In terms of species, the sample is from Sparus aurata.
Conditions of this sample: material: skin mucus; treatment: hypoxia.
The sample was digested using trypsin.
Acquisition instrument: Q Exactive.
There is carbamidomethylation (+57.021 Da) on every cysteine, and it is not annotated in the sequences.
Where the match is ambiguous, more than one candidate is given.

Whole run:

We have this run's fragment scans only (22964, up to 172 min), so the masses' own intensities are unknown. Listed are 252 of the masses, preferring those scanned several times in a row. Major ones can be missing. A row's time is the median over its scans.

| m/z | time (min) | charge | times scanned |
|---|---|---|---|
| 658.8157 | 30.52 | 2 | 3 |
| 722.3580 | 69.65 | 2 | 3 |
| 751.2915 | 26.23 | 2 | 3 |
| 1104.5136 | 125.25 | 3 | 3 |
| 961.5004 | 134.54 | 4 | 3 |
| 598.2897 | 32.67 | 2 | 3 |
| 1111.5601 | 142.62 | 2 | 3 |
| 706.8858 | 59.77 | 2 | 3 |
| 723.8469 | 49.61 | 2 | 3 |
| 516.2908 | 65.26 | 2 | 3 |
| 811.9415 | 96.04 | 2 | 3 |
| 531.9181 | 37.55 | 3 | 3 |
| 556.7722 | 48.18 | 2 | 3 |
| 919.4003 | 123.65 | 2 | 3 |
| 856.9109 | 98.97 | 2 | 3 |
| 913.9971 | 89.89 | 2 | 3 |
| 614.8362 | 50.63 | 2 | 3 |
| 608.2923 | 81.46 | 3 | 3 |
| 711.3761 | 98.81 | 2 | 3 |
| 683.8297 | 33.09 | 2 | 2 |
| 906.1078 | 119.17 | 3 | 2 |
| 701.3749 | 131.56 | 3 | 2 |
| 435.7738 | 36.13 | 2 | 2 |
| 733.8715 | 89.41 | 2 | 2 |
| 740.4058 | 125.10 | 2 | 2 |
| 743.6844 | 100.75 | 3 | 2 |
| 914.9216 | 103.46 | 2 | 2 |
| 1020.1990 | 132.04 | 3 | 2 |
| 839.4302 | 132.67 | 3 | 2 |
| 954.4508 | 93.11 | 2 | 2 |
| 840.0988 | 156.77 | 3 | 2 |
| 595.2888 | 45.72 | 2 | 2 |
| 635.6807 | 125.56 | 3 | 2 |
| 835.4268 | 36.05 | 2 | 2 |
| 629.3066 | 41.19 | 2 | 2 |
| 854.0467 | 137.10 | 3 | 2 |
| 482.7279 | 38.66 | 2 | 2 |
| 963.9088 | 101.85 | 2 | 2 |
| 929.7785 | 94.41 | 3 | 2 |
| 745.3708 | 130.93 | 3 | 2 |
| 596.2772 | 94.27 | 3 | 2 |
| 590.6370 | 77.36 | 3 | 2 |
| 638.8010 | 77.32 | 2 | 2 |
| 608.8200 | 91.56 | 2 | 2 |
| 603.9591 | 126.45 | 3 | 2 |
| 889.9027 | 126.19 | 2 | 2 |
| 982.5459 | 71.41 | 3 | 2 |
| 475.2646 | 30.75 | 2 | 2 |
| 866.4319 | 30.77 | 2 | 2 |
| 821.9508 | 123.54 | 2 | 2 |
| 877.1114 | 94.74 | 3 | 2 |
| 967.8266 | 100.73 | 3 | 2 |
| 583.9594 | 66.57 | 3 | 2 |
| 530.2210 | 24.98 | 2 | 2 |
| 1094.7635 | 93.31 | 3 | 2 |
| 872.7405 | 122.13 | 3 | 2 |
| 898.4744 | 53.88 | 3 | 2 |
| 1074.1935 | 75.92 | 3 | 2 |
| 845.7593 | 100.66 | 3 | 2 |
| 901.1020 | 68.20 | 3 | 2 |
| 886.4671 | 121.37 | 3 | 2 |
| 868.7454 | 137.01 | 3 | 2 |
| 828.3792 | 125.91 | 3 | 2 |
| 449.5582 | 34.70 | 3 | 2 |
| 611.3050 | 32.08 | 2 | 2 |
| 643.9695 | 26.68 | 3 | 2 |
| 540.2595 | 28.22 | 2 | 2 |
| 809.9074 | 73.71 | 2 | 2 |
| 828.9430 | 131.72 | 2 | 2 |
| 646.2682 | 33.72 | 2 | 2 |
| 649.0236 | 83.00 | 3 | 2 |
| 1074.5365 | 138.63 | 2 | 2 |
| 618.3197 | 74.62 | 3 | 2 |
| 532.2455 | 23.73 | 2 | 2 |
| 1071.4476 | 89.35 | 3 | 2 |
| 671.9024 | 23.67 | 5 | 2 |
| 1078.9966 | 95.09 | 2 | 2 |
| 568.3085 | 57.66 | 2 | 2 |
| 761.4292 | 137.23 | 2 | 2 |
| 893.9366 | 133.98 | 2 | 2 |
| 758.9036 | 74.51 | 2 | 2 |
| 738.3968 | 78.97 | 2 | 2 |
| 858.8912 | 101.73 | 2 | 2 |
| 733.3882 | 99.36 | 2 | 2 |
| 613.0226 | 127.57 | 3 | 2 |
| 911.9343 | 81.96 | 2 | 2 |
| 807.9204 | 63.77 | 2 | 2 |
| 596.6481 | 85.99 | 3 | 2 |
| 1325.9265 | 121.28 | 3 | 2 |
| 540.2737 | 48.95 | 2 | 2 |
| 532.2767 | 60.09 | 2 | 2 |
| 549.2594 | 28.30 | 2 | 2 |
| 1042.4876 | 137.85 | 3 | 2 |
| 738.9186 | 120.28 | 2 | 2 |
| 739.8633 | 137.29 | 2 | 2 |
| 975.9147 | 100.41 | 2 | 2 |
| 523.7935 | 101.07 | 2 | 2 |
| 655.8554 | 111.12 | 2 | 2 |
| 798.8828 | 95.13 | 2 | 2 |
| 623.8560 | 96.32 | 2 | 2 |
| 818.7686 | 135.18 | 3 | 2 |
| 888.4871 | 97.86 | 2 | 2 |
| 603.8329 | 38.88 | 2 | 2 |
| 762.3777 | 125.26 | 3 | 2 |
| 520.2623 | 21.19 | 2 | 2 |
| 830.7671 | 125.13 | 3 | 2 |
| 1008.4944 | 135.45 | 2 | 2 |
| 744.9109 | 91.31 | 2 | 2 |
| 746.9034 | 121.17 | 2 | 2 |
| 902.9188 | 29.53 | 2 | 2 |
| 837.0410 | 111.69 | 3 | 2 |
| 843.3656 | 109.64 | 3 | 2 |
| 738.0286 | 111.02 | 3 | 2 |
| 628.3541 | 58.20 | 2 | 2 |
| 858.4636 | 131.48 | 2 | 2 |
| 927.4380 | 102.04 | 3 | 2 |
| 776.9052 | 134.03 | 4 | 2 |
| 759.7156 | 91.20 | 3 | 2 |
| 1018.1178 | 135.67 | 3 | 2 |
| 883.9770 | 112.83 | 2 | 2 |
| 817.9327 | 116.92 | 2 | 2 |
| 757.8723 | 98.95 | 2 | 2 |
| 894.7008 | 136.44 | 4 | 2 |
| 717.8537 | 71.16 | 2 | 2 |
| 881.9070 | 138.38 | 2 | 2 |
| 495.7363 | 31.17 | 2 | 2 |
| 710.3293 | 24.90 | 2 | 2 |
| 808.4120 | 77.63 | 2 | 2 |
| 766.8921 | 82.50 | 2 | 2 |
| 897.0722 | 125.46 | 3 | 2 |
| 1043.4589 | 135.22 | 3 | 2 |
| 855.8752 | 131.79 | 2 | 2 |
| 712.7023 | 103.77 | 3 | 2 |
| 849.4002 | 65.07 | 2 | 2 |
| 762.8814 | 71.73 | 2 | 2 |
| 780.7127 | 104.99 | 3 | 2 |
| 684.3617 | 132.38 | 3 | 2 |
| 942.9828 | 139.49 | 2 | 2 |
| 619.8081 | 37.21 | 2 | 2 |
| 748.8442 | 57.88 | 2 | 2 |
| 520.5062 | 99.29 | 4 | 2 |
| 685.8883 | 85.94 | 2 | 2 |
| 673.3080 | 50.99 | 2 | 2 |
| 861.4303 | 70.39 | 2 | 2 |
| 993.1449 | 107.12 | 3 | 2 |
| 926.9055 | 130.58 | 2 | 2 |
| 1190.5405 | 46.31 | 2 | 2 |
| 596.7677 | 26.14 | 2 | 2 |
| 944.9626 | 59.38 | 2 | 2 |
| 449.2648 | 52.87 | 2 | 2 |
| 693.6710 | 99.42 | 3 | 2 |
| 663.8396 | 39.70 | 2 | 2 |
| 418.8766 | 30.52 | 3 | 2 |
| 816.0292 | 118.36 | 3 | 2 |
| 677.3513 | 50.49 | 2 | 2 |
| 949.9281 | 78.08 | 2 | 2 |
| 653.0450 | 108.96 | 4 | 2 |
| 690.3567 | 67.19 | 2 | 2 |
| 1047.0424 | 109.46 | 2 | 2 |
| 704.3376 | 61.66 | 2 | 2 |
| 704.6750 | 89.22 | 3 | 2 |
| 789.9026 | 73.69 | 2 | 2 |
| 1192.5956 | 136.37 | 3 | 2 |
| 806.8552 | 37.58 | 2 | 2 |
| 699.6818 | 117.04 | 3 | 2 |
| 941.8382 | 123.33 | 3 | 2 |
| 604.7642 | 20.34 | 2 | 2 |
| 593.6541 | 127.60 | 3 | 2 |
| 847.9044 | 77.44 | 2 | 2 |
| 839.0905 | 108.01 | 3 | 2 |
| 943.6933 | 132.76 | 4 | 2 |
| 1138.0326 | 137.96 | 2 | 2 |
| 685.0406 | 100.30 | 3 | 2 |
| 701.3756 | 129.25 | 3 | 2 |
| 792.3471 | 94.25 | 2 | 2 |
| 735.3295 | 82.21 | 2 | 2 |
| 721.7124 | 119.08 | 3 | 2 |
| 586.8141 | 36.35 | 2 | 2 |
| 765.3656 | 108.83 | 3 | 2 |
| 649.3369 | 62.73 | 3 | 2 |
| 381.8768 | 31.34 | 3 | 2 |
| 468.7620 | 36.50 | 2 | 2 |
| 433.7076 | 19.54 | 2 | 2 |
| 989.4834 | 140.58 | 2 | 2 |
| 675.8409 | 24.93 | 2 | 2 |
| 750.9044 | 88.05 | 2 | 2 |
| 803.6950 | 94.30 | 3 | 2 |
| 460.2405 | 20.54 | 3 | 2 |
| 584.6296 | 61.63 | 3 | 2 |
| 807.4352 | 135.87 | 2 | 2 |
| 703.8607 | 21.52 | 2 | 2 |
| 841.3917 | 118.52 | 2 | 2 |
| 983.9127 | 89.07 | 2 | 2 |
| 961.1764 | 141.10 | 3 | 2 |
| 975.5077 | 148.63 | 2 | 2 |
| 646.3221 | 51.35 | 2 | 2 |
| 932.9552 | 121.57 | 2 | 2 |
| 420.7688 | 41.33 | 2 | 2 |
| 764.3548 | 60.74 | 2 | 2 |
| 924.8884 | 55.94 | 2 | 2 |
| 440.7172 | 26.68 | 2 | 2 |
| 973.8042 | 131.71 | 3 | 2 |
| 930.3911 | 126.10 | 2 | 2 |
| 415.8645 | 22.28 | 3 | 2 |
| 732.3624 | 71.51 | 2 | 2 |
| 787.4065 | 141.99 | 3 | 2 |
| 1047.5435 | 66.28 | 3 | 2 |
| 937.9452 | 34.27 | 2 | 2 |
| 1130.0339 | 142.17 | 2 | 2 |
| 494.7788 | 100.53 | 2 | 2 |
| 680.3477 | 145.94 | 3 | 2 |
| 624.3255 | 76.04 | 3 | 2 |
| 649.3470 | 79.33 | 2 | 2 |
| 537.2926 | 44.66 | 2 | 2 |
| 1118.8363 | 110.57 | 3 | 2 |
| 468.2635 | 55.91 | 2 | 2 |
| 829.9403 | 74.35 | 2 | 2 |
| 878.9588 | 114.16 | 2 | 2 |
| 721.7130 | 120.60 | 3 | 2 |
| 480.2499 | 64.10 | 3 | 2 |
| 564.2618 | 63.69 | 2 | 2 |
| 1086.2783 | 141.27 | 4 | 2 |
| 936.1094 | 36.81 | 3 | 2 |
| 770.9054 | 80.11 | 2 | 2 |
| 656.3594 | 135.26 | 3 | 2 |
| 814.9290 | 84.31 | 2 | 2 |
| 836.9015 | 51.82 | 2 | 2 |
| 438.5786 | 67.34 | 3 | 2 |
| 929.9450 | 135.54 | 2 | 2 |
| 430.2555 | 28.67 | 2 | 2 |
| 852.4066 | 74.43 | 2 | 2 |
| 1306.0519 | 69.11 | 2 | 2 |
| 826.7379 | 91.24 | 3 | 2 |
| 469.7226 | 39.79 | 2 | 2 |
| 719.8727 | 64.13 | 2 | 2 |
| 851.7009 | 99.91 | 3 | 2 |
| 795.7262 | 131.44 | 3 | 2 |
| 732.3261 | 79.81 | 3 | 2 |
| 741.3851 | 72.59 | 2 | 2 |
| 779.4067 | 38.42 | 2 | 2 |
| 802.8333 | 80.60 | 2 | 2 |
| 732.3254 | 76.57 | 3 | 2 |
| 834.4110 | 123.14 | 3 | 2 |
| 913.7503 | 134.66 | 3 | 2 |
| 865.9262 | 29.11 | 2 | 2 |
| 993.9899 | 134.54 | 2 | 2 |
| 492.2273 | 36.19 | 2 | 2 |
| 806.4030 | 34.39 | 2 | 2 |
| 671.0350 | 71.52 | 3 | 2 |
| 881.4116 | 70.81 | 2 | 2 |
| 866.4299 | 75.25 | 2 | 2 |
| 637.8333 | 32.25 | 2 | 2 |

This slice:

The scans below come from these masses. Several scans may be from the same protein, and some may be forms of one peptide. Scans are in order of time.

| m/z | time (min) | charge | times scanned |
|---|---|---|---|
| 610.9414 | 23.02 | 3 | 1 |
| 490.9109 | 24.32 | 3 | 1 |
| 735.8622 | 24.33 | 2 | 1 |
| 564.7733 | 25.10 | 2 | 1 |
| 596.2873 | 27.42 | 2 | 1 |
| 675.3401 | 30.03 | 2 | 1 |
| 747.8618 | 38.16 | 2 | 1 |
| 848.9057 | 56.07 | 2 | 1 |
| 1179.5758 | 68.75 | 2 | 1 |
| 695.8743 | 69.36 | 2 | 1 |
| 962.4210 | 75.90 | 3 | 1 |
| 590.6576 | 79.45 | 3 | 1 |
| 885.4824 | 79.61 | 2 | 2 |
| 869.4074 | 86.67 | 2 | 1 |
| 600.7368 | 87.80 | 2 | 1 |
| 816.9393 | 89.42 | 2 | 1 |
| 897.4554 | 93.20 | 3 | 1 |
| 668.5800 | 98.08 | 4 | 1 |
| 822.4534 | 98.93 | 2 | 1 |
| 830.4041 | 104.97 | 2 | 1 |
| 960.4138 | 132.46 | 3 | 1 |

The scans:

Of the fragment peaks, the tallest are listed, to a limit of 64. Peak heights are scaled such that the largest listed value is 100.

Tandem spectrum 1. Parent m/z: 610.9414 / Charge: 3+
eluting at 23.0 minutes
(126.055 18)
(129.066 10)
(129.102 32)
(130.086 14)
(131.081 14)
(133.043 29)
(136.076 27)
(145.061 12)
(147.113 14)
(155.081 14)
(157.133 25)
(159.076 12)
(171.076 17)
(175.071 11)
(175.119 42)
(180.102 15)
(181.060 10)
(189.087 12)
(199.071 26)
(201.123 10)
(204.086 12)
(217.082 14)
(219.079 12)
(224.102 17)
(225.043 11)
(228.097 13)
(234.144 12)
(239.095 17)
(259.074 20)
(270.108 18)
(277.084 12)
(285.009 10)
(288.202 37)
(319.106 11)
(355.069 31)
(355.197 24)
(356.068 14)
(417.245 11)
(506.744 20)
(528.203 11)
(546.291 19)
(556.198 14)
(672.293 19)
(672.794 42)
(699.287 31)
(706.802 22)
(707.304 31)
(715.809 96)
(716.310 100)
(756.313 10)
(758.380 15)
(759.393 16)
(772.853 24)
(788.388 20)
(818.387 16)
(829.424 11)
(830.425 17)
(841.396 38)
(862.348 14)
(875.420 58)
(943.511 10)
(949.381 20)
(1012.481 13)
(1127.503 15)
Ranking:
  ESAISSEDHSNQEELR (0.99)
Ions assigned: {"y1": 175.119, "a2": 189.087, "b2-18": 199.071, "b2": 217.082, "b3-18": 270.108, "y2": 288.202, "y3": 417.245, "y8(2+)": 506.744, "y4": 546.291, "y11(2+)": 672.293, "y12-18(2+)": 706.802, "y12-18(2+) iso1": 707.304, "y12(2+)": 715.809, "y12(2+) iso1": 716.310, "y6": 788.388, "y7": 875.420, "y8": 1012.481, "y9": 1127.503}

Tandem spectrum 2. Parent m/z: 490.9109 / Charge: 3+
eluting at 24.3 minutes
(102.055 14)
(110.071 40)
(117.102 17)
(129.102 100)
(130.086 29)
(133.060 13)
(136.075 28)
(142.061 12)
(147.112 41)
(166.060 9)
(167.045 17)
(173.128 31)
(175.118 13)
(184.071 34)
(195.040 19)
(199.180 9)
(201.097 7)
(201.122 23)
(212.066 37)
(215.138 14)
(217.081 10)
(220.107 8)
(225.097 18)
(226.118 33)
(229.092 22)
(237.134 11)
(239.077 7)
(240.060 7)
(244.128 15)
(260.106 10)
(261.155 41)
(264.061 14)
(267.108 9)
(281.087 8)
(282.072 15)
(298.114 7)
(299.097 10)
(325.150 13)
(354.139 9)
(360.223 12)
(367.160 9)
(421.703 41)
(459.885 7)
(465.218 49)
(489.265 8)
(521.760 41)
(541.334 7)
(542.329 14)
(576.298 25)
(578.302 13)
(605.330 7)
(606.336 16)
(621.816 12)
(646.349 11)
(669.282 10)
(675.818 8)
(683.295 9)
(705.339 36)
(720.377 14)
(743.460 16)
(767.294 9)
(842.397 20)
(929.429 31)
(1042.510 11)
Ranking:
  NNSLLSHESEVNK (0.99)
Ions assigned: {"imm(E)": 102.055, "imm(H)": 110.071, "y1-18": 129.102, "y1-17": 130.086, "y1": 147.112, "internal SL-28": 173.128, "a2": 201.097, "internal SL": 201.122, "b2-17": 212.066, "internal ES": 217.081, "internal SH": 225.097, "b2": 229.092, "y2-17": 244.128, "y2": 261.155, "internal HE": 267.108, "b3-18": 298.114, "b3-17": 299.097, "internal SHE": 354.139, "y3": 360.223, "y7(2+)": 421.703, "y8(2+)": 465.218, "y4": 489.265, "y9(2+)": 521.760, "y5": 576.298, "y10(2+)": 578.302, "y11(2+)": 621.816, "y6": 705.339, "y7": 842.397, "y8": 929.429, "y9": 1042.510}

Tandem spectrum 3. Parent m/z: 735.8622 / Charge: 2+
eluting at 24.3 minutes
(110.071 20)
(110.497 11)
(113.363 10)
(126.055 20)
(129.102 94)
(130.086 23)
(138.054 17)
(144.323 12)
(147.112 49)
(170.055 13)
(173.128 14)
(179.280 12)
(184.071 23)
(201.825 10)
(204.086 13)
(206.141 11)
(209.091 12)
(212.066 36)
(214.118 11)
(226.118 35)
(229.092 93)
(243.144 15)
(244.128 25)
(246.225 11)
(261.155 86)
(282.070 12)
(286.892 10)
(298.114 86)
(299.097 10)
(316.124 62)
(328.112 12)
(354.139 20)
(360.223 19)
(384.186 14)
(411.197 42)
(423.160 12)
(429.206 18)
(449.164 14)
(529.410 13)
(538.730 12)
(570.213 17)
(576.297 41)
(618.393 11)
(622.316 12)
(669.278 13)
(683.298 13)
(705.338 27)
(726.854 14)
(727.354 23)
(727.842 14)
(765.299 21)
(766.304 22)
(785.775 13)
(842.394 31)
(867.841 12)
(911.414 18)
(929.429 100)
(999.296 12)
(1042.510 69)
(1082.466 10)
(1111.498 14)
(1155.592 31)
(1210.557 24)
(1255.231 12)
The same neutral mass as scan 2, in a different charge state and at about the same time. The peaks in common include that scan's y1, y2, y3, y5, y6, y7, y8 and y9.
Ranking:
  NNSLLSHESEVNK (0.99)
Ions assigned: {"imm(H)": 110.071, "y1-18": 129.102, "y1-17": 130.086, "y1": 147.112, "b2-17": 212.066, "internal VN": 214.118, "b2": 229.092, "y2-18": 243.144, "y2-17": 244.128, "y2": 261.155, "b3-18": 298.114, "b3-17": 299.097, "b3": 316.124, "internal SHE": 354.139, "y3": 360.223, "b4-18": 411.197, "b4": 429.206, "y5": 576.297, "y6": 705.338, "p-18(2+)": 726.854, "p-18(2+) iso1": 727.354, "y7": 842.394, "y8-18": 911.414, "y8": 929.429, "y9": 1042.510, "b10": 1111.498, "y10": 1155.592, "b11": 1210.557}

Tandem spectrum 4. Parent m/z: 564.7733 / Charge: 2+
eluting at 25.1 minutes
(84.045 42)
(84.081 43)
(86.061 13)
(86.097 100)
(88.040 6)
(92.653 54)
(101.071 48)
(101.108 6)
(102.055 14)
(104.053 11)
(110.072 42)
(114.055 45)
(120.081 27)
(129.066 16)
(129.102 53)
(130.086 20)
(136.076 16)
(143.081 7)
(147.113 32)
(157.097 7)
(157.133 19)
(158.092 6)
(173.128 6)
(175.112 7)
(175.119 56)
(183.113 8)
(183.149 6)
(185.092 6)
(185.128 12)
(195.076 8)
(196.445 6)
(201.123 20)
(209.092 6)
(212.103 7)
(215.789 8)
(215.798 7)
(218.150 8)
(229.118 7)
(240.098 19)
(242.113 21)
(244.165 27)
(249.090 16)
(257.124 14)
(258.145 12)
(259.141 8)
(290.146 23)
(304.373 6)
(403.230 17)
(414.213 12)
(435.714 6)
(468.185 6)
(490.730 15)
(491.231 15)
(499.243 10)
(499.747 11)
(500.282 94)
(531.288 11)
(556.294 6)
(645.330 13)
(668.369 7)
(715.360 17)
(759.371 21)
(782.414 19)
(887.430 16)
Ranking:
  [+42.0106]-AQQNNQLDR (0.99)
Ions assigned: {"imm(Q-17)": 84.045, "a1": 86.061, "imm(L/I)": 86.097, "imm(D)": 88.040, "imm(Q)": 101.071, "b1": 114.055, "y1-17": 158.092, "y1": 175.119, "b2": 242.113, "y2": 290.146, "y3": 403.230, "y8-18(2+)": 499.243, "y8-18(2+) iso1": 499.747, "y4": 531.288, "y5": 645.330, "y6": 759.371, "y7": 887.430}

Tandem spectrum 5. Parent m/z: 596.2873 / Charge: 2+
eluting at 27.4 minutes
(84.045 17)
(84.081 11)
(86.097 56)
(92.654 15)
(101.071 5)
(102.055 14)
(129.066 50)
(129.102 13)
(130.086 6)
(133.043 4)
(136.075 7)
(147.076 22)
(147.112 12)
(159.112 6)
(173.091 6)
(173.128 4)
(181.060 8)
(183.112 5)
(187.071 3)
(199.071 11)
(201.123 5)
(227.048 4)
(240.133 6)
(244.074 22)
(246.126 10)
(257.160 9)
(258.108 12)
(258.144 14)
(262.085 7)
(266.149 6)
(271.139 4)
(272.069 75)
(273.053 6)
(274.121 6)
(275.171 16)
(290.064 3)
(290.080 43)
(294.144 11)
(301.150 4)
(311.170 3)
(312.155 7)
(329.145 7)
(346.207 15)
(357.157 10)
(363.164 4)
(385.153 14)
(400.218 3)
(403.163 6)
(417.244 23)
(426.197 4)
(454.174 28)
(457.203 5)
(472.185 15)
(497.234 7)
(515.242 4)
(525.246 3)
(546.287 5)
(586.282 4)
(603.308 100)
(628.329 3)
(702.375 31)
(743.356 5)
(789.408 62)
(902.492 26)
Ranking:
  ECLSVGEAAQK (0.99)
Ions assigned: {"imm(E-18)": 84.045, "imm(K-17)": 84.081, "imm(L/I)": 86.097, "imm(Q)": 101.071, "a1": 102.055, "y1-18": 129.102, "y1-17": 130.086, "imm(C(cam))": 133.043, "y1": 147.112, "internal LS-28": 173.128, "internal LS-18": 183.112, "internal GE": 187.071, "internal LS": 201.123, "internal CL-28": 246.126, "y2-18": 257.160, "internal GEA": 258.108, "y2-17": 258.144, "a2": 262.085, "internal AAQ": 271.139, "b2-18": 272.069, "internal CL": 274.121, "y2": 275.171, "b2": 290.080, "internal GEAA": 329.145, "y3": 346.207, "b3-18": 385.153, "y4-17": 400.218, "b3": 403.163, "y4": 417.244, "b4-18": 472.185, "y5": 546.287, "y6-17": 586.282, "y6": 603.308, "y7": 702.375, "y8": 789.408, "y9": 902.492}

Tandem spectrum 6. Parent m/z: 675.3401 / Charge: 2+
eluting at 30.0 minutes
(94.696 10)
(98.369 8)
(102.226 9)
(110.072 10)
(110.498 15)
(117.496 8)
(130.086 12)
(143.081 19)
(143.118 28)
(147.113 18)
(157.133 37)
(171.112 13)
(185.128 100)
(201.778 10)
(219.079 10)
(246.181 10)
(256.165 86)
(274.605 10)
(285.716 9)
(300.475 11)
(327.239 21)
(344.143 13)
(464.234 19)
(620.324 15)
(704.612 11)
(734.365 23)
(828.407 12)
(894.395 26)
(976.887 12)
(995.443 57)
Ranking:
  LAAVTCNGVDTTK (0.99)
Ions assigned: {"y1-17": 130.086, "internal AA": 143.081, "internal AV-28": 143.118, "y1": 147.113, "a2": 157.133, "internal AV": 171.112, "b2": 185.128, "b3": 256.165, "y4": 464.234, "y6": 620.324, "y7": 734.365, "y8": 894.395, "y9": 995.443}

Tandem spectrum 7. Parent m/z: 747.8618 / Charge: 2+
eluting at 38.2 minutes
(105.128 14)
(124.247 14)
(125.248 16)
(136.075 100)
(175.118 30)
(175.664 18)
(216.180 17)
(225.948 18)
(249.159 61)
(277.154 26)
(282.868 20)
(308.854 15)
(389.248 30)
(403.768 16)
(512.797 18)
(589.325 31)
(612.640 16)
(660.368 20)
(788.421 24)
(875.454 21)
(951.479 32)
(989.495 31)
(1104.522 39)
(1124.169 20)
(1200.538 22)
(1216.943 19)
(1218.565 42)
Ranking:
  YLNDNQSAAETIR (0.98)
Ions assigned: {"imm(Y)": 136.075, "y1": 175.118, "a2": 249.159, "b2": 277.154, "y3": 389.248, "y5": 589.325, "y6": 660.368, "y8": 875.454, "y9": 989.495, "y10": 1104.522, "y11": 1218.565}

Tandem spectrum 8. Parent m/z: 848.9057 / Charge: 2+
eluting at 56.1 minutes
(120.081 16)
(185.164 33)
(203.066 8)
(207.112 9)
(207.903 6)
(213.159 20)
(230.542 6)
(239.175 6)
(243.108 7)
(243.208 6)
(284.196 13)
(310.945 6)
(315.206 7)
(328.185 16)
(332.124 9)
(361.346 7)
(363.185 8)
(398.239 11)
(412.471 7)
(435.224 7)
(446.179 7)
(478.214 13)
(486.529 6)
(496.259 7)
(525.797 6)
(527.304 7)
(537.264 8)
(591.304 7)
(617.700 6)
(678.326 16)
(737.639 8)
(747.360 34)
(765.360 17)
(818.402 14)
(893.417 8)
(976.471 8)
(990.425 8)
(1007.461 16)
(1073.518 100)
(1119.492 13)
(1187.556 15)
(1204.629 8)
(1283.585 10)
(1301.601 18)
Ranking:
  VLDSFQNQSSLDSEK (0.99)
Ions assigned: {"imm(F)": 120.081, "a2": 185.164, "b2": 213.159, "b3": 328.185, "y3": 363.185, "y4": 478.214, "y6": 678.326, "y7": 765.360, "y8": 893.417, "y9-17": 990.425, "y9": 1007.461}

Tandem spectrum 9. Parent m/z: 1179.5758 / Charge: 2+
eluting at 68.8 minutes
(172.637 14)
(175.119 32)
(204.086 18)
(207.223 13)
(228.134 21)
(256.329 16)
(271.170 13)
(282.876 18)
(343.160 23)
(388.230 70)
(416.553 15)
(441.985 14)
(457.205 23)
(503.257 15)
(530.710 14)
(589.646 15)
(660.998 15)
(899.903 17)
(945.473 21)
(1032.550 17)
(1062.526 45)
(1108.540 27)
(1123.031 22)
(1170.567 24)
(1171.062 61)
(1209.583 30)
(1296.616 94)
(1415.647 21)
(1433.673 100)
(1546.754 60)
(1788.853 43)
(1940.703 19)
Ranking:
  LNDQVNQLHSTYNSLQDNVR (0.99)
Ions assigned: {"y1": 175.119, "b2": 228.134, "b3": 343.160, "y3": 388.230, "internal NDQV": 457.205, "y4": 503.257, "y8": 945.473, "b9": 1062.526, "y9": 1108.540, "y19(2+)": 1123.031, "p-18(2+)": 1170.567, "p-17(2+)": 1171.062, "y10": 1209.583, "y11": 1296.616, "y12": 1433.673, "y13": 1546.754, "y15": 1788.853}

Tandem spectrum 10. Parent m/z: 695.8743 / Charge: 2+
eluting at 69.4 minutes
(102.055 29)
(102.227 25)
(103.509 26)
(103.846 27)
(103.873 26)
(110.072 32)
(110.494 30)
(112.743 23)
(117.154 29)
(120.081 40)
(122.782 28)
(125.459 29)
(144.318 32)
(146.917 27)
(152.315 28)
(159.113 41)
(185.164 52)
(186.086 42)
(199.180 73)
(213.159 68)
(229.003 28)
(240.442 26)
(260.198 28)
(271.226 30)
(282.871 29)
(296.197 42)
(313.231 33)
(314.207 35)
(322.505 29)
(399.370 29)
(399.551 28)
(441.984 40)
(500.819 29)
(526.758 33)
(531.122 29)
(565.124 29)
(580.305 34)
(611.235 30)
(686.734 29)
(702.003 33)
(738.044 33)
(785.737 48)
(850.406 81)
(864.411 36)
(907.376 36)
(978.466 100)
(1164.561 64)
Ranking:
  LLSVQSENMTLR (0.90)
Ions assigned: {"imm(E)": 102.055, "a2": 199.180, "b3-18": 296.197, "b3": 314.207, "y7": 850.406, "y8": 978.466, "y10": 1164.561}

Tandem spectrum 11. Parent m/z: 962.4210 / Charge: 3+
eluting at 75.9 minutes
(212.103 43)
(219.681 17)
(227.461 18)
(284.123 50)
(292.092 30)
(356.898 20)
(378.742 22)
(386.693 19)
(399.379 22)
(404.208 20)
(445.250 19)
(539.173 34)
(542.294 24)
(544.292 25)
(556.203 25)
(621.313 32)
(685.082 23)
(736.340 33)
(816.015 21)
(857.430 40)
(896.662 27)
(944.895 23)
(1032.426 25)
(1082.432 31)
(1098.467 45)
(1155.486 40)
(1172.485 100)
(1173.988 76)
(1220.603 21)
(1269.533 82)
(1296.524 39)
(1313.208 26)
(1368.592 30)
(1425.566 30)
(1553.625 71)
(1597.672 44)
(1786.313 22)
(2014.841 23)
Ranking:
  TGLQAAPADLCYAGAEDVACDDCTGRK (0.90)
Ions assigned: {"internal PAD": 284.123, "b6": 542.294, "y5": 621.313, "y6": 736.340, "y9": 1082.432, "y21(2+)": 1172.485, "y11": 1296.524, "y12": 1425.566, "y14": 1553.625}

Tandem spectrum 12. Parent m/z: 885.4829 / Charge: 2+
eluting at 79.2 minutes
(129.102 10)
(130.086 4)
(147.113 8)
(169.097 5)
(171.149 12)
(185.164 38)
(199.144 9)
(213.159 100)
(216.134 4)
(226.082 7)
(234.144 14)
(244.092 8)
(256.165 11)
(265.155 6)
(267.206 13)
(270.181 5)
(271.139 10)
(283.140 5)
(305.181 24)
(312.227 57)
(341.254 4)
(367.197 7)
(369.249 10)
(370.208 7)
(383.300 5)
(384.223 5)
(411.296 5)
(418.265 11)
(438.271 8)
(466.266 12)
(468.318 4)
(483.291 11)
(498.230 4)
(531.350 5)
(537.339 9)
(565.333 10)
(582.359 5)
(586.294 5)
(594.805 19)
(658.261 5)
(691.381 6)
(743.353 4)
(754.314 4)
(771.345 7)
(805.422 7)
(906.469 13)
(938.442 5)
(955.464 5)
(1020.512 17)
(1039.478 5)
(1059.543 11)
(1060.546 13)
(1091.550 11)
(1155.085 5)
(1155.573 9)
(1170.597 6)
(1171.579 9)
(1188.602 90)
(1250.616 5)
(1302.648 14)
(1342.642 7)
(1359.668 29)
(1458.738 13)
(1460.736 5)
Ranking:
  VLVVGNPANTNCLIASK (0.99)
Ions assigned: {"y1-18": 129.102, "y1-17": 130.086, "y1": 147.113, "internal PA": 169.097, "internal VV-28": 171.149, "a2": 185.164, "internal VV": 199.144, "b2": 213.159, "y2-18": 216.134, "y2": 234.144, "internal VVG": 256.165, "internal VGN": 271.139, "internal NPA": 283.140, "y3": 305.181, "b3": 312.227, "internal LVVG": 369.249, "internal VVGN": 370.208, "a4": 383.300, "b4": 411.296, "y4": 418.265, "b5": 468.318, "internal PANTN": 498.230, "y5": 531.350, "b6-17": 565.333, "b6": 582.359, "y11-17(2+)": 586.294, "y11(2+)": 594.805, "internal PANTNC": 658.261, "y6": 691.381, "y7": 805.422, "y8": 906.469, "y9": 1020.512, "y10": 1091.550, "y11-18": 1170.597, "y11-17": 1171.579, "y11": 1188.602, "y12": 1302.648, "y13-17": 1342.642, "y13": 1359.668, "y14": 1458.738}

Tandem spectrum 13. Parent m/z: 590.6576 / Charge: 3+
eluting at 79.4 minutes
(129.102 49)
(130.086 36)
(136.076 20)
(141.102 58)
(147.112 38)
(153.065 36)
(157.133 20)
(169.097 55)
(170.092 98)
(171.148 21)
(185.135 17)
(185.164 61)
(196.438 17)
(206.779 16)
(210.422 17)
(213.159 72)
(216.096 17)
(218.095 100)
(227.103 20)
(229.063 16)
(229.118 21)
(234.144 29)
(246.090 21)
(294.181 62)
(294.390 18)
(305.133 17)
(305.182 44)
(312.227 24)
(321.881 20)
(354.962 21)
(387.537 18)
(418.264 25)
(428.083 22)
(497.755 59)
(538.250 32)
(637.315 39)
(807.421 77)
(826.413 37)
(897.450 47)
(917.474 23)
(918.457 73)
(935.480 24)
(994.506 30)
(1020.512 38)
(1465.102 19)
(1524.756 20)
The same neutral mass as scan 12, at another charge and at about the same time. Shared peaks include that scan's b2, b3, y1, y2, y3, y4 and y9.
Ranking:
  VLVVGNPANTNCLIASK (0.90)
Ions assigned: {"y1-18": 129.102, "y1-17": 130.086, "y1": 147.112, "a2": 185.164, "b2": 213.159, "y2": 234.144, "y3": 305.182, "b3": 312.227, "y4": 418.264, "y9": 1020.512}
Probable second peptide in the scan: NMQGLVEDFK, charge 2, m/z 590.79; its peaks: b2 246.090, y2 294.181, y4 538.250, y5 637.315, y7 807.421, y8 935.480

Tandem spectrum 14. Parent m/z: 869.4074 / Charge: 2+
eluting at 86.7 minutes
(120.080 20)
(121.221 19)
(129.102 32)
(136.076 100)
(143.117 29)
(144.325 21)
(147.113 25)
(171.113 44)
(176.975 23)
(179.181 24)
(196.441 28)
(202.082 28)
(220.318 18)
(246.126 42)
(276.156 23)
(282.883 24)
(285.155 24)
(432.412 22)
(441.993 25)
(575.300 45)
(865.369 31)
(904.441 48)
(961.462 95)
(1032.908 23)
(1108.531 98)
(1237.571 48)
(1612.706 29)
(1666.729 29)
Ranking:
  AVNSEEFGPTMADLEK (0.99)
Ions assigned: {"imm(F)": 120.080, "y1-18": 129.102, "a2": 143.117, "y1": 147.113, "b2": 171.113, "internal NS": 202.082, "y2": 276.156, "b3": 285.155, "y5": 575.300, "y8": 904.441, "y9": 961.462, "y10": 1108.531, "y11": 1237.571}

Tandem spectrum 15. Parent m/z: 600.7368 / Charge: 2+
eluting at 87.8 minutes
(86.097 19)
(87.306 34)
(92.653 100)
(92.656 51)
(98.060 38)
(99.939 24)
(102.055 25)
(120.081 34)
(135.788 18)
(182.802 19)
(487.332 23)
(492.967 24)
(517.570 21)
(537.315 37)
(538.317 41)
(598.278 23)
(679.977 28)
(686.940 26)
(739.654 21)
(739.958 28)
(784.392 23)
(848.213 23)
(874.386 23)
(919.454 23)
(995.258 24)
Ranking:
  TWTCETCDK (0.60)
Ions assigned: {"imm(E)": 102.055}

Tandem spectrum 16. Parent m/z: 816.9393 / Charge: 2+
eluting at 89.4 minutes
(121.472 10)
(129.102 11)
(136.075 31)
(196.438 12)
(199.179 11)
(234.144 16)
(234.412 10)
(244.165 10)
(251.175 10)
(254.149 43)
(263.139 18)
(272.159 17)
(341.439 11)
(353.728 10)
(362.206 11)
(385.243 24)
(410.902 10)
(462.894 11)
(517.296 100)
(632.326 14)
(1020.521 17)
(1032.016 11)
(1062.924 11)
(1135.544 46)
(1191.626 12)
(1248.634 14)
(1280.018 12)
Ranking:
  GTLLIDSSTIDPSVSK (0.90)
Ions assigned: {"y1-18": 129.102, "y2": 234.144, "a3": 244.165, "b3-18": 254.149, "b3": 272.159, "b4": 385.243, "y5": 517.296, "y6": 632.326, "y10": 1020.521, "y11": 1135.544, "y12": 1248.634}

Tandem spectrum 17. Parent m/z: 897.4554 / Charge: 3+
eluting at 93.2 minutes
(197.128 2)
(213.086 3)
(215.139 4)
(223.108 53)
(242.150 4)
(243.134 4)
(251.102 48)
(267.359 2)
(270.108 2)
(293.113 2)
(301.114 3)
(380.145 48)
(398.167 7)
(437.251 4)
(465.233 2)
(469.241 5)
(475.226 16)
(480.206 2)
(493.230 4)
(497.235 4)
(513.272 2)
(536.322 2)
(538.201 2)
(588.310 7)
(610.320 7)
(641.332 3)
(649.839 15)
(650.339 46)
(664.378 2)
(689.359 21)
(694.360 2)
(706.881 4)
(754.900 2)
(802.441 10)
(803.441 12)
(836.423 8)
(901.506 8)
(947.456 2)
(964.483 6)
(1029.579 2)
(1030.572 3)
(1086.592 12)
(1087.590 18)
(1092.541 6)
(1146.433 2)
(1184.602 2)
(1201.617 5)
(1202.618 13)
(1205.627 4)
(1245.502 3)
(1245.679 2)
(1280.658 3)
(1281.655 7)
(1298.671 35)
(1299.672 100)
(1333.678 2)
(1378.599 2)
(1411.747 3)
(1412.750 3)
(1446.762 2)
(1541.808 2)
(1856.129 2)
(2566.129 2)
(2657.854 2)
Ranking:
  YSHEITLDPNTAYRQLLLSEGNR (0.30)
Ions assigned: {"a2": 223.108, "b2": 251.102, "internal EGN": 301.114, "y4": 475.226, "y8": 901.506, "y9": 1029.579, "y19(2+)": 1087.590, "b21(2+)": 1201.617}

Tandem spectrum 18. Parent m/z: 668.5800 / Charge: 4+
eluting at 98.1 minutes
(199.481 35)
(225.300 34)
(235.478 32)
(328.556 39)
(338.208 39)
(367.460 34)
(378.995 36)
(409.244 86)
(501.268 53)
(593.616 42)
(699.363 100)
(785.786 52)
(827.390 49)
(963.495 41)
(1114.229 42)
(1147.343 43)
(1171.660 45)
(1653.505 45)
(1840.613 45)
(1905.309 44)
Ranking:
  RPDLSEEGKFDGWQVLDPTPQEK (0.60)
Ions assigned: {"y4": 501.268, "y6": 699.363, "b7": 827.390}

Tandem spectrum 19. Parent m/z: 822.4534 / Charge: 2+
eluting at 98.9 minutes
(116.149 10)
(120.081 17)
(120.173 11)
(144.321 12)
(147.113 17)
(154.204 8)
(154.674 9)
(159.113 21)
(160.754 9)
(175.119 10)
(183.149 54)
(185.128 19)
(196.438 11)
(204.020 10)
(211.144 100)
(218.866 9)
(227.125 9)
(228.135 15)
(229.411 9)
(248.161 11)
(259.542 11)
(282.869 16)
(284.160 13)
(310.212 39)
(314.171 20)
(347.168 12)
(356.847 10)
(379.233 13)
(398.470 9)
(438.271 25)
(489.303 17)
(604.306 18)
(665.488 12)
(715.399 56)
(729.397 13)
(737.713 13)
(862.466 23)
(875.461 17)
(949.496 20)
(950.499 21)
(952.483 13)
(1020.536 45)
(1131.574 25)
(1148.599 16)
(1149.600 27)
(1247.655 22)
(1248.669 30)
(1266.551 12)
Ranking:
  SVPLVQASFPEGALTK (0.99)
Ions assigned: {"imm(F)": 120.081, "y1": 147.113, "a2": 159.113, "y2": 248.161, "b3": 284.160, "internal VPL": 310.212, "b4-18": 379.233, "internal PLVQ": 438.271, "y5": 489.303, "y7": 715.399, "y14(2+)": 729.397, "y8": 862.466, "y9": 949.496, "y9 iso1": 950.499, "y10": 1020.536, "y11-17": 1131.574, "y11": 1148.599, "y12": 1247.655, "y12 iso1": 1248.669}

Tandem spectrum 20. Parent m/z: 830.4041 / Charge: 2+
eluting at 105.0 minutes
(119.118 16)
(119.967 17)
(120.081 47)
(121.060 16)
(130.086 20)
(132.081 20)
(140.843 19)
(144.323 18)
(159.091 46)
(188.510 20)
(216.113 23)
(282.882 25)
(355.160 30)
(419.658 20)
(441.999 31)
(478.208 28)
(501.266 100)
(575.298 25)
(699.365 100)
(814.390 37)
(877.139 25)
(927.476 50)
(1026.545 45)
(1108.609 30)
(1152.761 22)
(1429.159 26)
Ranking:
  FDGWQVLDPTPQEK (0.90)
Ions assigned: {"imm(F)": 120.081, "y1-17": 130.086, "imm(W)": 159.091, "internal PQE": 355.160, "y4": 501.266, "y6": 699.365, "y7": 814.390, "y8": 927.476, "y9": 1026.545}

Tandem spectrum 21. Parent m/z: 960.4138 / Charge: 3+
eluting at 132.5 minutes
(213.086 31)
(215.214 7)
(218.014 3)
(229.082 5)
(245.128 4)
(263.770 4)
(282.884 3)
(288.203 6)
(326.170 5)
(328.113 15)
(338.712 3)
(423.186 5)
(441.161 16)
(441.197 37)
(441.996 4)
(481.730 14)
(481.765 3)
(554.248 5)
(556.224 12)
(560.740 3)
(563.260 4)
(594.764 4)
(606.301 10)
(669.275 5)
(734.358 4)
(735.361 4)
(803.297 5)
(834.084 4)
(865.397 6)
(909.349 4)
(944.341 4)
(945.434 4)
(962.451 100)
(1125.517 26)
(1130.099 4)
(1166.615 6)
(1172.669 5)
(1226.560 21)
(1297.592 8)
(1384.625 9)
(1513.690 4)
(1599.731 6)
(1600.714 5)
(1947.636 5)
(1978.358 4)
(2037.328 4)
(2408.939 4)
Ranking:
  MADAELDFQ[+0.9840]TGDAGASATYPMQCSALR as its M+1 isotope (0.70)
  MADAELDFQTGDAGASATYPMQCSALR as its M+2 isotope (0.15)
Either deamidation, or the instrument picked a heavier isotope.
Ions assigned (top candidate): {"y2": 288.203, "internal SATY": 423.186, "y8(2+)": 481.730, "y9(2+)": 563.260, "y5": 606.301, "y6": 734.358, "y6 iso1": 735.361, "y7": 865.397, "y8-17": 945.434, "y8": 962.451, "y9": 1125.517, "y10": 1226.560, "y11": 1297.592, "y12": 1384.625}

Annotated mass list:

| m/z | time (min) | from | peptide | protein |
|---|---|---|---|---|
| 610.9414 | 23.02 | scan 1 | ESAISSEDHSNQEELR | GCC2 |
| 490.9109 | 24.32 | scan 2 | NNSLLSHESEVNK | evpla |
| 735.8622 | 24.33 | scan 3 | NNSLLSHESEVNK | evpla |
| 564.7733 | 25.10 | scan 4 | [+42.0106]-AQQNNQLDR | a variant or close relative of Tripartite motif-containing protein 16-like (A0A671WRW1) |
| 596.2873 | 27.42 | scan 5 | ECLSVGEAAQK | evpla |
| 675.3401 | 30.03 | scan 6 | LAAVTCNGVDTTK | Septin (A0A671WH03) |
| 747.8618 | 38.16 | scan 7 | YLNDNQSAAETIR | parp14rs1 |
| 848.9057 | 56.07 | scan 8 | VLDSFQNQSSLDSEK | HIBCH |
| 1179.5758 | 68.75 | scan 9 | LNDQVNQLHSTYNSLQDNVR | evpla |
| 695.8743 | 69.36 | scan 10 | LLSVQSENMTLR | GCC2 |
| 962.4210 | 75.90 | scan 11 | TGLQAAPADLCYAGAEDVACDDCTGRK | a variant or close relative of Tripartite motif-containing protein 16-like (A0A671WRW1) |
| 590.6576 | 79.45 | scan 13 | VLVVGNPANTNCLIASK | MDH1 |
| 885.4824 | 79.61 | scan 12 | VLVVGNPANTNCLIASK | MDH1 |
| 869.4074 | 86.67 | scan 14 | AVNSEEFGPTMADLEK | evpla |
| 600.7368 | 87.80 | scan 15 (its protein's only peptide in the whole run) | TWTCETCDK (uncertain) | PRDM15, if the peptide is right (rests on one peptide) |
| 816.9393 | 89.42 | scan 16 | GTLLIDSSTIDPSVSK | hibadha |
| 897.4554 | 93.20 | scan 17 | YSHEITLDPNTAYRQLLLSEGNR (only a guess) | a variant or close relative of Tripartite motif-containing protein 16-like (A0A671WRW1), if the peptide is right |
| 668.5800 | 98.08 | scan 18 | RPDLSEEGKFDGWQVLDPTPQEK (uncertain) | Protein-glutamine gamma-glutamyltransferase 2 (A0A671URP0), if the peptide is right |
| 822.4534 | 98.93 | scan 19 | SVPLVQASFPEGALTK | ANK3 |
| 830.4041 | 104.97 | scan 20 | FDGWQVLDPTPQEK | Protein-glutamine gamma-glutamyltransferase 2 (A0A671URP0) |
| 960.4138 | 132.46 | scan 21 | MADAELDFQ[+0.9840]TGDAGASATYPMQCSALR as its M+1 isotope (uncertain) | EIF5A |

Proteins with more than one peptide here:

- Scans 1 and 10: 2 peptides of GRIP and coiled-coil domain containing 2 (GCC2, A0A671X7U7). These scans cover residues 417-432 and 1368-1379 of its 1650 residues.
- Scans 2, 3, 5, 9 and 14: 4 peptides of Envoplakin a (evpla, A0A671YGU6). These scans cover residues 146-161, 260-272, 1246-1265 and 1872-1882 of its 1991 residues.
- Scans 4 and 11: 2 peptides of Tripartite motif-containing protein 16-like (A0A671WRW1) or of its close relatives. Scan 17 may belong here too.